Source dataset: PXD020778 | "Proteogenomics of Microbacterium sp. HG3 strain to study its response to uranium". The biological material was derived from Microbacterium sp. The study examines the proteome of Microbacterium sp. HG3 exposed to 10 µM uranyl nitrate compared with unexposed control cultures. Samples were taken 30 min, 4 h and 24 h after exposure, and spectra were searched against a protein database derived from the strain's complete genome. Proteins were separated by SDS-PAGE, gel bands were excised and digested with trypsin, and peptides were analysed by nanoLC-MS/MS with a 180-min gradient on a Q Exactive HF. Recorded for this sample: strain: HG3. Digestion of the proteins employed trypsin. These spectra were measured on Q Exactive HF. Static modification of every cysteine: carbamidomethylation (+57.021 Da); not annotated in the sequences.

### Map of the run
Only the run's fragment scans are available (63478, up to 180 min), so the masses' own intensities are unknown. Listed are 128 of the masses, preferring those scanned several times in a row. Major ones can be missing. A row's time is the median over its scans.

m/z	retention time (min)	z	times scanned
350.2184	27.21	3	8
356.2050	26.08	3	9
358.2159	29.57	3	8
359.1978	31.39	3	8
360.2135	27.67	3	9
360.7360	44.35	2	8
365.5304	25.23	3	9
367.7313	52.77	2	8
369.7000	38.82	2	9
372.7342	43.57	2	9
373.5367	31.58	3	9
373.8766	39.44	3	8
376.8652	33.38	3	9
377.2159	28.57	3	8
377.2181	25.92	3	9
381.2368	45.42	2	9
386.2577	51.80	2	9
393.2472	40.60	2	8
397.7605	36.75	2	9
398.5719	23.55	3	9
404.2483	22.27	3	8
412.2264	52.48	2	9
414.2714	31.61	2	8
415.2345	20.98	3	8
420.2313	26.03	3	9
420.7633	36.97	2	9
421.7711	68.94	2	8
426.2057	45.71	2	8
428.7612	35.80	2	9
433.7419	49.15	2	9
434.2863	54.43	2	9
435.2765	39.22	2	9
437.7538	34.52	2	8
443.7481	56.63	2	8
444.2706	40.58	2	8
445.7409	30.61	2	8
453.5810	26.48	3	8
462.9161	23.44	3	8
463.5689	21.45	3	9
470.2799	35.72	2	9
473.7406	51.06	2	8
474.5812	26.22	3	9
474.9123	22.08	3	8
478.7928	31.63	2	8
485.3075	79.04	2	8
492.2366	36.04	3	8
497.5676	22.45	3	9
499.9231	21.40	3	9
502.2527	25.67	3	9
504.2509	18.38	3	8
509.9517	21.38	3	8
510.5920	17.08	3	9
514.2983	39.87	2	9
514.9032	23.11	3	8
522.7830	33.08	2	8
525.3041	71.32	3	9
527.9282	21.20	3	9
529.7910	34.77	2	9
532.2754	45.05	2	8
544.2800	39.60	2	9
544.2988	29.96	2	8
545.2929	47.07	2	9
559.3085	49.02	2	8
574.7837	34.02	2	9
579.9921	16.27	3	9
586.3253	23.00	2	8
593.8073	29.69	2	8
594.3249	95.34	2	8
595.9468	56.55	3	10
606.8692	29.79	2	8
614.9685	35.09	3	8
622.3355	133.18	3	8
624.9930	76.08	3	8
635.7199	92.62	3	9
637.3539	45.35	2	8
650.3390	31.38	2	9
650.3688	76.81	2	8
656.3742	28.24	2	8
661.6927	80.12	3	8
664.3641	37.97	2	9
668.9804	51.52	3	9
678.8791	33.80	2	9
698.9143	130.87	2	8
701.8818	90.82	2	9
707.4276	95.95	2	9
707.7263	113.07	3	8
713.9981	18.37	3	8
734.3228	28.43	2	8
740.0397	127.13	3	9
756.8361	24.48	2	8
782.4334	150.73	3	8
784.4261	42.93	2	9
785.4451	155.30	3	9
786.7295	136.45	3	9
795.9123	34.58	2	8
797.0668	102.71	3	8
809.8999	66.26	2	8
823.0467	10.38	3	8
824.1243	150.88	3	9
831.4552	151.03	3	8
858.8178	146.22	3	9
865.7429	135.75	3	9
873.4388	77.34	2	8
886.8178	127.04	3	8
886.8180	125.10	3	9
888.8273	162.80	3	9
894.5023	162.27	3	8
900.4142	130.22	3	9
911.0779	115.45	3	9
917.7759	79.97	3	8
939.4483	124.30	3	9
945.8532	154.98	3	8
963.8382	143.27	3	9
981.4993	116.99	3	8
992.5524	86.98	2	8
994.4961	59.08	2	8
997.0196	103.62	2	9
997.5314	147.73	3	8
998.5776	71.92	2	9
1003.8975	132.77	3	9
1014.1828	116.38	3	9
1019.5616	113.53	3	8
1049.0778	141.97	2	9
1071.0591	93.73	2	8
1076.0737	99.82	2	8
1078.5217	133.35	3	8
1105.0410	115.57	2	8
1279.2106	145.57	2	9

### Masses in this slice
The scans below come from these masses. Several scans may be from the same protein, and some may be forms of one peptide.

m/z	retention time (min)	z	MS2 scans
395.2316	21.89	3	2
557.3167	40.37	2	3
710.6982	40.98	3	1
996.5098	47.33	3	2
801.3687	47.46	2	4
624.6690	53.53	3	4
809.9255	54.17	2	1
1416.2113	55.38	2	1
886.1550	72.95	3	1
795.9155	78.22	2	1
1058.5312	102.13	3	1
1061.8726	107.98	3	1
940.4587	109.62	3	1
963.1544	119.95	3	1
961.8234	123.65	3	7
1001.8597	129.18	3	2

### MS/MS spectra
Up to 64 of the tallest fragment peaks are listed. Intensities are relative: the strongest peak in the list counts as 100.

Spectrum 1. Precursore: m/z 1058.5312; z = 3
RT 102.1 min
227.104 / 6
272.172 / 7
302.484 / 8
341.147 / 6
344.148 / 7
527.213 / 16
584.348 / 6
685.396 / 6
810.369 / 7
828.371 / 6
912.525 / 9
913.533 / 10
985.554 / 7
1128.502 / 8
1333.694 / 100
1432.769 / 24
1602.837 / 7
Fragment annotation: y2+ +PR = 272.172 | y5+ +PSK = 584.348 | y6+ +T = 685.396 | y11+ = 1333.694 | y12+ +V = 1432.769 | y14+ +AV = 1602.837 | b3+ +DPQ = 341.147 | b5+ +GE = 527.213 | b8+ +STI = 828.371 | b11+ +TAQ = 1128.502 | b8-H2O+ = 810.369 | int. PE = 227.104
Match: DPQGESTITAQVIDDAVVPEFQFTPSKPR via the M+1 peak [90%]
Source protein: non-specific protein-tyrosine kinase (F6W70_12350, A0AAD3ZXN1, Microbacterium maritypicum)

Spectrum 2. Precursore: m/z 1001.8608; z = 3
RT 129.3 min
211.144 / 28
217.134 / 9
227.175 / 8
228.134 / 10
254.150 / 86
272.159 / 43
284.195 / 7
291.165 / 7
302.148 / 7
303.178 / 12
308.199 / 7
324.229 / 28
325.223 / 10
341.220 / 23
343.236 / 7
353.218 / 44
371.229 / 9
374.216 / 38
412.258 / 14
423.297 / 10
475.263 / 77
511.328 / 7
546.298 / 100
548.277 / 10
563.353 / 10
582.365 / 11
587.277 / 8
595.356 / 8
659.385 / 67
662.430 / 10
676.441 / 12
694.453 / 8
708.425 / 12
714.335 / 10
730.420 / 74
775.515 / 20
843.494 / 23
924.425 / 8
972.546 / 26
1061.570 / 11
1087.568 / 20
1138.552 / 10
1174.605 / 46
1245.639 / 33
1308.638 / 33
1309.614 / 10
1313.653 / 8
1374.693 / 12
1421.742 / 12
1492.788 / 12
Fragment annotation: y2+ +QR = 303.178 | y3+ +A = 374.216 | y4+ +T = 475.263 | y5+ +A = 546.298 | y6+ +I = 659.385 | y7+ +A = 730.420 | y8+ +L = 843.494 | y9+ +E = 972.546 | y10+ +D = 1087.568 | y11+ +S = 1174.605 | y12+ +A = 1245.639 | y13+ +E = 1374.693 | b3+ +GLT = 272.159 | b4+ +V = 371.229 | b7+ +PLL = 694.453 | y25-NH3++ = 1308.638 | b3-H2O+ = 254.150 | b4-H2O+ = 353.218 | b6-H2O+ = 563.353 | b7-H2O+ = 676.441 | b8-H2O+ = 775.515 | a4+ = 343.236 | int. PL = 211.144 | int. LL = 227.175 | int. PFG = 302.148 | int. PLL = 324.229 | int. VPLL = 423.297
Match: GLTVPLLVGDLPFGSYEASDELAIATAQR [99%]

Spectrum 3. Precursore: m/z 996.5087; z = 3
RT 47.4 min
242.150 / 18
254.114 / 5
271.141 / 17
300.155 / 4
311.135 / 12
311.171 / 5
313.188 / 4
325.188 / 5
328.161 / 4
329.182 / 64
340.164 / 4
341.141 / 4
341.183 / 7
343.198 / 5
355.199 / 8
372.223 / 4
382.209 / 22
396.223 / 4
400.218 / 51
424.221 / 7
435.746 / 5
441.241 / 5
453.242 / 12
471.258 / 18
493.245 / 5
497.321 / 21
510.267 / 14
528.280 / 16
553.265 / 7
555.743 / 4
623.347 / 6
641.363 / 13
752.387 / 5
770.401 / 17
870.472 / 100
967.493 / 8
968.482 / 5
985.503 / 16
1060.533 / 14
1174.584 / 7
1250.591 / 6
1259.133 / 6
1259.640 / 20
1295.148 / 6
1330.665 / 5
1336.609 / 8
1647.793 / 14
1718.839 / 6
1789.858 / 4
Fragment annotation: y4+ = 497.321 | y7+ +GCR = 870.472 | y7++ = 435.746 | y8+ +N[Deamidated] = 985.503 | y8++ = 493.245 | y23++ = 1259.133 | y27+++ = 967.493 | b3+ +SLQ = 329.182 | b4+ +A = 400.218 | b5+ +A = 471.258 | b6+ +G = 528.280 | b7+ +L = 641.363 | b8+ +E = 770.401 | y8-NH3+ = 968.482 | y9-NH3++ = 553.265 | b3-H2O+ = 311.171 | b4-H2O+ = 382.209 | b5-H2O+ = 453.242 | b6-H2O+ = 510.267 | b7-H2O+ = 623.347 | b8-H2O+ = 752.387 | a4+ = 372.223 | int. LQ = 242.150 | int. QAA = 271.141 | int. GLE = 300.155 | int. LQA = 313.188 | int. QAAG = 328.161
Match: SLQAAGLEVGSIQDVTPQAHN[Deamidated]GCRPPKR [90%]
Source protein: 30S ribosomal protein S11 (rpsK, A0ACD4B3U1, Microbacterium maritypicum)

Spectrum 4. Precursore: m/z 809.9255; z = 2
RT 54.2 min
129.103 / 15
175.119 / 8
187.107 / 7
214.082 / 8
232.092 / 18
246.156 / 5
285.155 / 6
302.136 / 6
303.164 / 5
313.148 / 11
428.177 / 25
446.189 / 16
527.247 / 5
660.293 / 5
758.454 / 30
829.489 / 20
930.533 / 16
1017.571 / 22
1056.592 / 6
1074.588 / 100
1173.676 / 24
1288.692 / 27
Fragment annotation: y1+ +R = 175.119 | y2+ +A = 246.156 | y8+ = 758.454 | y9+ +A = 829.489 | y10+ +T = 930.533 | y11+ +S = 1017.571 | y12+ +G = 1074.588 | y14+ +DV = 1288.692 | b3+ +SGS = 232.092 | b5+ +VD = 446.189 | y12-H2O+ = 1056.592 | b3-H2O+ = 214.082 | b4-H2O+ = 313.148 | b5-H2O+ = 428.177 | b6-H2O+ = 527.247 | int. SV = 187.107 | int. SVD = 302.136
Match: SGSVDVGSTAGSAALLAR [99%]
Source protein: Putative aliphatic sulfonates-binding protein (PWF71_06635, A0AAJ6ASA5, Microbacterium maritypicum)

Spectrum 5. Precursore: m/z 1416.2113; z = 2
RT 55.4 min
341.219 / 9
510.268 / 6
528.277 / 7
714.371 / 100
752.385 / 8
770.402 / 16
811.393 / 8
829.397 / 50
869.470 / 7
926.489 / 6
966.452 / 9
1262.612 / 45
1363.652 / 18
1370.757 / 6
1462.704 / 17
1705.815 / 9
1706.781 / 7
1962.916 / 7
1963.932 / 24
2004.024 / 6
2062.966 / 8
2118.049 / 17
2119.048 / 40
Compared with scan 3, the neutral mass is about 156.10 Da lighter. The peaks in common include that scan's b6+ and b8+. Shifted by that mass: that scan's y4+ to 341.219 (y3+ here), y7+ to 714.371 (y6+ here), y8+ to 829.397 (y7+ here).
Fragment annotation: y3+ +PPK = 341.219 | y6+ +GCR = 714.371 | y7+ +N[Deamidated] = 829.397 | y8+ +H = 966.452 | y11+ +PQA = 1262.612 | y12+ +T = 1363.652 | y13+ +V = 1462.704 | y15+ +QD = 1705.815 | y18+ +GSI = 1962.916 | b6+ = 528.277 | b8+ +LE = 770.402 | b9+ +V = 869.470 | b10+ +G = 926.489 | b21+ = 2118.049 | b6-H2O+ = 510.268 | b8-H2O+ = 752.385 | b21+ 13C = 2119.048
Match: SLQAAGLEVGSIQDVTPQAHN[Deamidated]GCRPPK [90%]
Source protein: 30S ribosomal protein S11 (rpsK, A0ACD4B3U1, Microbacterium maritypicum)

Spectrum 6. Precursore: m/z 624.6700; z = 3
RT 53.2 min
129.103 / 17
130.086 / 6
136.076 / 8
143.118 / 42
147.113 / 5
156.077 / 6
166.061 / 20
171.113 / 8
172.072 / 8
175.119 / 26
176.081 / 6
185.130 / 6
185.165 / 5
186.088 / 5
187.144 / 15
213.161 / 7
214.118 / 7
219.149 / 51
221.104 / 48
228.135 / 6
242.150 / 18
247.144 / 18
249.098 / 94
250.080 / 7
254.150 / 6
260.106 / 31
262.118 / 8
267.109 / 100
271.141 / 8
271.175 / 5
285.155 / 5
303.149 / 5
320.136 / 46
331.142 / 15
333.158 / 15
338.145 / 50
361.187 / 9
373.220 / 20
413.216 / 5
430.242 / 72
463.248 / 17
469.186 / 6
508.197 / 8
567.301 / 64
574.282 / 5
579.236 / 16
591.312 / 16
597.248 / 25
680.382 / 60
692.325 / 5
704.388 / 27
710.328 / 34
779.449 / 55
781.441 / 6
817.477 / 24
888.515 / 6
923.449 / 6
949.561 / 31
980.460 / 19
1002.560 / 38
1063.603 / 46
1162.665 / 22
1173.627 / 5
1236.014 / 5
Fragment annotation: y1+ +R = 175.119 | y3+ +PT = 373.220 | y4+ +G = 430.242 | y5+ +H = 567.301 | y6+ +L = 680.382 | y7+ +V = 779.449 | y9+ +GI = 949.561 | y10+ +N = 1063.603 | y11+ +V = 1162.665 | b2+ +EH = 267.109 | b3+ +A = 338.145 | b4+ +M = 469.186 | b6+ +GA = 597.248 | b7+ +I = 710.328 | b9+ +VN = 923.449 | b10+ +G = 980.460 | y4-NH3+ = 413.216 | b2-H2O+ = 249.098 | b3-H2O+ = 320.136 | b5-H2O+ = 508.197 | b6-H2O+ = 579.236 | b7-H2O+ = 692.325 | int. GI-CO = 143.118 | int. GI = 171.113 | int. NG = 172.072 | int. AI = 185.130 | int. IV-CO = 185.165 | int. IV = 213.161 | int. VN = 214.118 | int. GAI = 242.150 | int. AMG = 260.106 | int. VNG = 271.141 | int. NGI = 285.155 | int. AMGA = 331.142
Match: EHAMGAIVNGIVLHGPTR [99%]
Probable second peptide in the scan: VFNALLQSSAAK, 2+, precursor 624.85. Ions: y1+ = 147.113 | b2+ = 247.144 | b3+ = 361.187 | y5+ = 463.248 | y6+ = 591.312 | y8+ = 817.477 | y9+ = 888.515 | y10+ = 1002.560

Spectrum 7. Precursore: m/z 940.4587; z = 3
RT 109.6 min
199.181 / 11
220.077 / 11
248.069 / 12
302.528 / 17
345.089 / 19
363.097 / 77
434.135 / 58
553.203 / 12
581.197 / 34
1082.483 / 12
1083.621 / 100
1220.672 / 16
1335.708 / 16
Fragment annotation: y10+ = 1083.621 | y11+ +H = 1220.672 | y12+ +D = 1335.708 | b2+ +CS = 248.069 | b3+ +D = 363.097 | b4+ +A = 434.135 | b5+ +F = 581.197 | b3-H2O+ = 345.089 | a2+ = 220.077
Match: CSDAFIQEAVSYLDHPQEGATVILR [90%]

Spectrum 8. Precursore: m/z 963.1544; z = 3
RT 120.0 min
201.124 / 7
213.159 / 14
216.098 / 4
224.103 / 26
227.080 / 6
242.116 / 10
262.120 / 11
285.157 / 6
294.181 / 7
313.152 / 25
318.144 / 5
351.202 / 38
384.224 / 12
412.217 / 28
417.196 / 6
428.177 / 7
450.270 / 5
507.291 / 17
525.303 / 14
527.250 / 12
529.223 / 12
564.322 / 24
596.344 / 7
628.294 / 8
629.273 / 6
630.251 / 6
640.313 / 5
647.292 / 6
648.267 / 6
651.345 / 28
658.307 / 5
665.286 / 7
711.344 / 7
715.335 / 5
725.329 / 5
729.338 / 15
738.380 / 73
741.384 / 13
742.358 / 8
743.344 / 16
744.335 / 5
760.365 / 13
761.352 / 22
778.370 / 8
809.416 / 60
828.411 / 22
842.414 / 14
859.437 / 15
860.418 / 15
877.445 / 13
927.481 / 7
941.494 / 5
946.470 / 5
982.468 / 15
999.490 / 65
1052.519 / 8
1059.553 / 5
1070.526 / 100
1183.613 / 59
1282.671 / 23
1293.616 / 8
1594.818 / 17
Fragment annotation: y2+ +FK = 294.181 | y3+ +G = 351.202 | y4+ +V = 450.270 | y5+ +G = 507.291 | y6+ +G = 564.322 | y7+ +S = 651.345 | y8+ +S = 738.380 | y9+ +A = 809.416 | y10+ +W[Trp->Kynurenin] = 999.490 | y11+ +A = 1070.526 | y12+ +I = 1183.613 | y13+ +V = 1282.671 | y17+ = 1594.818 | b6+ = 665.286 | b7+ +I = 778.370 | b8+ +V = 877.445 | b12+ = 1293.616 | y10-NH3+ = 982.468 | y11-H2O+ = 1052.519 | y11-NH3++ = 527.250 | b3-H2O+ = 318.144 | b6-NH3+ = 648.267 | b7-H2O+ = 760.365 | b7-NH3+ = 761.352 | b8-H2O+ = 859.437 | b8-NH3+ = 860.418 | b9-H2O+ = 946.470 | b10-H2O+ = 1059.553 | int. SI = 201.124 | int. IV = 213.159 | int. NT = 216.098 | int. PSG-H2O = 224.103 | int. PSG = 242.116 | int. FN = 262.120 | int. PSGA = 313.152 | int. PSGAV = 412.217 | int. SITD = 417.196 | int. PSGAVI = 525.303
Match: STFNNTIVSITDPSGAVIAW[Trp->Kynurenin]ASSGGVGFK [90%]
Source protein: 30S ribosomal protein S11 (rpsK, A0ACD4B3U1, Microbacterium maritypicum)

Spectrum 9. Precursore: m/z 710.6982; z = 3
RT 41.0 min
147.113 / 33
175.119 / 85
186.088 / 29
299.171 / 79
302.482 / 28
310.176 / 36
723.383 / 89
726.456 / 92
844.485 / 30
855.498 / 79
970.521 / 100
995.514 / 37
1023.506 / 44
Fragment annotation: y1+ +R = 175.119 | y6+ = 726.456 | y7+ +E = 855.498 | y8+ +D = 970.521 | b7+ = 723.383 | b10+ +TQA = 1023.506
Match: PRSPLGDTQAHDEPLLVER [90%]

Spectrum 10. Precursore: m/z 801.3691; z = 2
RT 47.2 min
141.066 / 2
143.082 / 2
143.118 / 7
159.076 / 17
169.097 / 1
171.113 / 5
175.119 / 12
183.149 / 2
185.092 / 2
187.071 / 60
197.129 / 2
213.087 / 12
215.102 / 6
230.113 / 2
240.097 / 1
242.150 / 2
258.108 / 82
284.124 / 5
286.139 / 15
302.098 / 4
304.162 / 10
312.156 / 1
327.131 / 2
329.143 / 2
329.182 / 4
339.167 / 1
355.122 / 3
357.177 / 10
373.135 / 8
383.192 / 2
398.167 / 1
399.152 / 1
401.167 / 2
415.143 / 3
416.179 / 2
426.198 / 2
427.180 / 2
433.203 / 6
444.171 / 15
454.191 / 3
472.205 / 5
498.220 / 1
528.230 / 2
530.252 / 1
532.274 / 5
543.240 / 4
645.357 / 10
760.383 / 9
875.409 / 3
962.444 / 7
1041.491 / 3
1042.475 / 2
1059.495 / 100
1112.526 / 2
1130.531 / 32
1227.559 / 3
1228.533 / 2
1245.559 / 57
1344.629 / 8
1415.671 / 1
Fragment annotation: y1+ +R = 175.119 | y2+ +E = 304.162 | y3+ +E = 433.203 | y4+ +V = 532.274 | y5+ +I = 645.357 | y6+ +D = 760.383 | y7+ +D = 875.409 | y8+ +S = 962.444 | y9+ +P = 1059.495 | y9++ = 530.252 | y10+ +A = 1130.531 | y11+ +D = 1245.559 | y12+ +V = 1344.629 | y13+ +A = 1415.671 | b2+ +DA = 187.071 | b3+ +A = 258.108 | b4+ +V = 357.177 | b5+ +D = 472.205 | b6+ +A = 543.240 | y3-NH3+ = 416.179 | y9-H2O+ = 1041.491 | y9-NH3+ = 1042.475 | y10-H2O+ = 1112.526 | y11-H2O+ = 1227.559 | y11-NH3+ = 1228.533 | b3-H2O+ = 240.097 | b4-H2O+ = 339.167 | b5-H2O+ = 454.191 | a2+ = 159.076 | a3+ = 230.113 | a4+ = 329.182 | int. AA = 143.082 | int. AV-CO = 143.118 | int. AP = 169.097 | int. AV = 171.113 | int. PS = 185.092 | int. VD = 215.102 | int. AAV = 242.150 | int. DAP = 284.124 | int. AVD = 286.139 | int. VDAP = 383.192 | int. PSDD = 415.143 | int. PSDDI = 528.230
Match: DAAVDAPSDDIVEER [99%]

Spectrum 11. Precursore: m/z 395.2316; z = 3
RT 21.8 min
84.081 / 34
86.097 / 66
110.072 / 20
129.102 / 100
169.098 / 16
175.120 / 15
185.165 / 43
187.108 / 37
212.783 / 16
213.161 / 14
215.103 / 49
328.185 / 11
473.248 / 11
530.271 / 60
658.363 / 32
Fragment annotation: y1+ +R = 175.120 | y5+ = 473.248 | y6+ +G = 530.271 | y7+ +K = 658.363 | b2+ +VD = 215.103 | a2+ = 187.108 | int. VL-CO = 185.165 | int. VL = 213.161 | int. DVL = 328.185 | K-NH3 immonium = 84.081 | L/I immonium = 86.097
Match: VDVLVKGPGSGR [90%]
Source protein: 30S ribosomal protein S11 (rpsK, A0ACD4B3U1, Microbacterium maritypicum)

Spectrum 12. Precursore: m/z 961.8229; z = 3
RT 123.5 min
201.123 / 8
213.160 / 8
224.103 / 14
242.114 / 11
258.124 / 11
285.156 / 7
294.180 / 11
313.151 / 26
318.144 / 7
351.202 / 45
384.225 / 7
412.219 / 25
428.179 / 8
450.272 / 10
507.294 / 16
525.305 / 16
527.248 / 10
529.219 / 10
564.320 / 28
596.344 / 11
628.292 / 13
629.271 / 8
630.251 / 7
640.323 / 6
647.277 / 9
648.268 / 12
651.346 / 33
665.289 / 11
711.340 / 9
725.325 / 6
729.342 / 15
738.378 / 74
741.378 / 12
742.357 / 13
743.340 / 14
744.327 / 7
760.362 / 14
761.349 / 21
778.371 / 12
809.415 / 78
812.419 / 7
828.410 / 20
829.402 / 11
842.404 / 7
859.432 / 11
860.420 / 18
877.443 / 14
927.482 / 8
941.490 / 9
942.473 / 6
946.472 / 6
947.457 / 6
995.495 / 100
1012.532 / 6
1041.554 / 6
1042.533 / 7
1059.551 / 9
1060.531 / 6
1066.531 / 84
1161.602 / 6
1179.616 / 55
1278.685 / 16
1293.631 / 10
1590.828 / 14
Relative to scan 8, this peptide measures about 3.99 Da lighter. Recurring here: scan 8's y2+, y3+, y4+, y5+, y6+, y7+, y8+ and y9+. Moved by the same mass: scan 8's y10+ to 995.495, y11+ to 1066.531, y12+ to 1179.616, y13+ to 1278.685, y17+ to 1590.828.
Fragment annotation: y2+ +FK = 294.180 | y3+ +G = 351.202 | y4+ +V = 450.272 | y5+ +G = 507.294 | y6+ +G = 564.320 | y7+ +S = 651.346 | y8+ +S = 738.378 | y9+ +A = 809.415 | y10+ +W = 995.495 | y11+ +A = 1066.531 | y12+ +I = 1179.616 | y13+ +V = 1278.685 | y17+ = 1590.828 | b6+ = 665.289 | b7+ +I = 778.371 | b8+ +V = 877.443 | b12+ = 1293.631 | y12-H2O+ = 1161.602 | b3-H2O+ = 318.144 | b6-H2O+ = 647.277 | b6-NH3+ = 648.268 | b7-H2O+ = 760.362 | b7-NH3+ = 761.349 | b8-H2O+ = 859.432 | b8-NH3+ = 860.420 | b10-H2O+ = 1059.551 | b10-NH3+ = 1060.531 | int. SI = 201.123 | int. IV = 213.160 | int. PSG-H2O = 224.103 | int. PSG = 242.114 | int. AW = 258.124 | int. PSGA = 313.151 | int. PSGAV = 412.219 | int. PSGAVI = 525.305
Match: STFNNTIVSITDPSGAVIAWASSGGVGFK [99%]
Source protein: 30S ribosomal protein S11 (rpsK, A0ACD4B3U1, Microbacterium maritypicum)

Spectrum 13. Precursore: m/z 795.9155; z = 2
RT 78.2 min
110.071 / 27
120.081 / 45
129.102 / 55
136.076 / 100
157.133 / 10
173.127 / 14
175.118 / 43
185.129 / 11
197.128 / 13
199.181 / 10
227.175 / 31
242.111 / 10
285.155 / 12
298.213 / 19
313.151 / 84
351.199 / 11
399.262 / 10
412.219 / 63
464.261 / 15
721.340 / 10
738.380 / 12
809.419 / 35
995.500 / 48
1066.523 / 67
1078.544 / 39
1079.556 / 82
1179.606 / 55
Relative to scan 12, the neutral mass is about 1292.63 Da lighter. Shared peaks include scan 12's y3+, y8+, y9+, y10+, y11+ and y12+.
Fragment annotation: y3+ +GFK = 351.199 | y8+ = 738.380 | y9+ +A = 809.419 | y10+ +W = 995.500 | y11+ +A = 1066.523 | y12+ +I = 1179.606 | b3+ +PSG = 242.111 | b4+ +A = 313.151 | b5+ +V = 412.219 | y1-H2O+ = 129.102 | y8-NH3+ = 721.340 | a4+ = 285.155 | int. IA-CO = 157.133 | int. IA = 185.129 | F immonium = 120.081
Match: PSGAVIAWASSGGVGFK [99%]
Source protein: 30S ribosomal protein S11 (rpsK, A0ACD4B3U1, Microbacterium maritypicum)

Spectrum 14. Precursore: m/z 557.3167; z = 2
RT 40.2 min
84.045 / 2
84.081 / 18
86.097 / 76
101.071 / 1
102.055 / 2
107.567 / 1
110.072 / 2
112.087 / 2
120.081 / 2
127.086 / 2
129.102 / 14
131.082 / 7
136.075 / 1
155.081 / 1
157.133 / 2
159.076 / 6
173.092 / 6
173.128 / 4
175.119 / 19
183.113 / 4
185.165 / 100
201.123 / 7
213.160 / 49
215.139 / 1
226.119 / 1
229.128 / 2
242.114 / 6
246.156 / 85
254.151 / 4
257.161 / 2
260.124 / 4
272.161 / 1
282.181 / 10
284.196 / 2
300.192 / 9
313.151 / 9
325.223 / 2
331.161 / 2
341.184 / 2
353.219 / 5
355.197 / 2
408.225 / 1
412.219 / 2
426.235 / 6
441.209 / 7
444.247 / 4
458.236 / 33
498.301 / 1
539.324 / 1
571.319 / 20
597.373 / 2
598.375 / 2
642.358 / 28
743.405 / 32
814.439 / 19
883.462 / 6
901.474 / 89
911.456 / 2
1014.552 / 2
Fragment annotation: y1+ +R = 175.119 | y2+ +A = 246.156 | y4+ +PD = 458.236 | y5+ +L = 571.319 | y6+ +A = 642.358 | y7+ +T = 743.405 | y8+ +A = 814.439 | y9+ +S = 901.474 | y10+ +L = 1014.552 | b2+ +VL = 213.160 | b3+ +S = 300.192 | y2-NH3+ = 229.128 | y4-NH3+ = 441.209 | y9-H2O+ = 883.462 | b3-H2O+ = 282.181 | b4-H2O+ = 353.219 | a2+ = 185.165 | int. SA-CO = 131.082 | int. AT-H2O = 155.081 | int. SA = 159.076 | int. AT = 173.092 | int. LS-CO = 173.128 | int. LS-H2O = 183.113 | int. LS = 201.123 | int. SAT-H2O = 242.114 | int. LSA-H2O = 254.151 | int. SAT = 260.124 | int. LSA = 272.161 | int. SATA = 331.161 | L/I immonium = 86.097 | R-NH3 immonium = 112.087
Match: VLSATALPDAR [99%]

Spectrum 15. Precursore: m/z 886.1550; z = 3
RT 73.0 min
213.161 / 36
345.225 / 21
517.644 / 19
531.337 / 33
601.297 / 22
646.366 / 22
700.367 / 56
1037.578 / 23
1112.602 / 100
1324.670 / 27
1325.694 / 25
Fragment annotation: y3+ +VAR = 345.225 | y10+ = 1112.602 | y12+ +PD = 1324.670 | b5+ = 601.297 | b6+ +V = 700.367 | int. VL = 213.161
Match: TDRLDVLLLHRPDALVEPEEVAR [60%]; else something else [40%]
Source protein: Aldo/keto reductase (MLI01_06410, A0A4Y4B2A8, Microbacterium maritypicum), if the peptide is right

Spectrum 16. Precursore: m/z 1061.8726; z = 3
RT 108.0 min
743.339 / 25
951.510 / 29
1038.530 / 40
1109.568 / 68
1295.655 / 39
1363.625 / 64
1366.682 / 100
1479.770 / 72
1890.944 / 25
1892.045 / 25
Relative to scan 12, this peptide measures about 300.15 Da heavier. Shifted by that mass: scan 12's y7+ to 951.510 (y10+ here), y8+ to 1038.530 (y11+ here), y9+ to 1109.568 (y12+ here), y10+ to 1295.655 (y13+ here), y11+ to 1366.682 (y14+ here).
Fragment annotation: y10+ = 951.510 | y11+ +S = 1038.530 | y12+ +A = 1109.568 | y13+ +W = 1295.655 | y14+ +A = 1366.682 | y15+ +I = 1479.770
Match: STFNNTIVSITDPSGAVIAWASSGGVGFKGSR [60%]; else something else [40%]
Source protein: 30S ribosomal protein S11 (rpsK, A0ACD4B3U1, Microbacterium maritypicum), if the peptide is right

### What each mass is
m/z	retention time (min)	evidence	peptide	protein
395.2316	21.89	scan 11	VDVLVKGPGSGR	rpsK
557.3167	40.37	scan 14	VLSATALPDAR	-
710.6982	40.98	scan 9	PRSPLGDTQAHDEPLLVER	-
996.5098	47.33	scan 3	SLQAAGLEVGSIQDVTPQAHN[Deamidated]GCRPPKR	rpsK
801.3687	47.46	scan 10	DAAVDAPSDDIVEER	-
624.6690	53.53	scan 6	EHAMGAIVNGIVLHGPTR	-
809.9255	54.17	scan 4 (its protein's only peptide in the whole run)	SGSVDVGSTAGSAALLAR	Putative aliphatic sulfonates-binding protein (A0AAJ6ASA5) (rests on one peptide)
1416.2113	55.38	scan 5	SLQAAGLEVGSIQDVTPQAHN[Deamidated]GCRPPK	rpsK
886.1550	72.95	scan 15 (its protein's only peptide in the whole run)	TDRLDVLLLHRPDALVEPEEVAR (uncertain)	Aldo/keto reductase (A0A4Y4B2A8), if the peptide is right (rests on one peptide)
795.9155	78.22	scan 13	PSGAVIAWASSGGVGFK	rpsK
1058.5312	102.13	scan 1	DPQGESTITAQVIDDAVVPEFQFTPSKPR via the M+1 peak	non-specific protein-tyrosine kinase (A0AAD3ZXN1)
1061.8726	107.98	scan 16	STFNNTIVSITDPSGAVIAWASSGGVGFKGSR (uncertain)	rpsK, if the peptide is right
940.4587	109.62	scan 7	CSDAFIQEAVSYLDHPQEGATVILR	-
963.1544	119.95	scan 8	STFNNTIVSITDPSGAVIAW[Trp->Kynurenin]ASSGGVGFK	rpsK
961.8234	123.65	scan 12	STFNNTIVSITDPSGAVIAWASSGGVGFK	rpsK
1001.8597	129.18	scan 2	GLTVPLLVGDLPFGSYEASDELAIATAQR	-

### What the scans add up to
- Scans 3, 5, 8, 11, 12 and 13: 5 peptides of 30S ribosomal protein S11 (rpsK, A0ACD4B3U1, Microbacterium maritypicum). These scans cover residues 28-56, 85-96 and 102-129 of its 132 residues. Scan 16 may belong here too.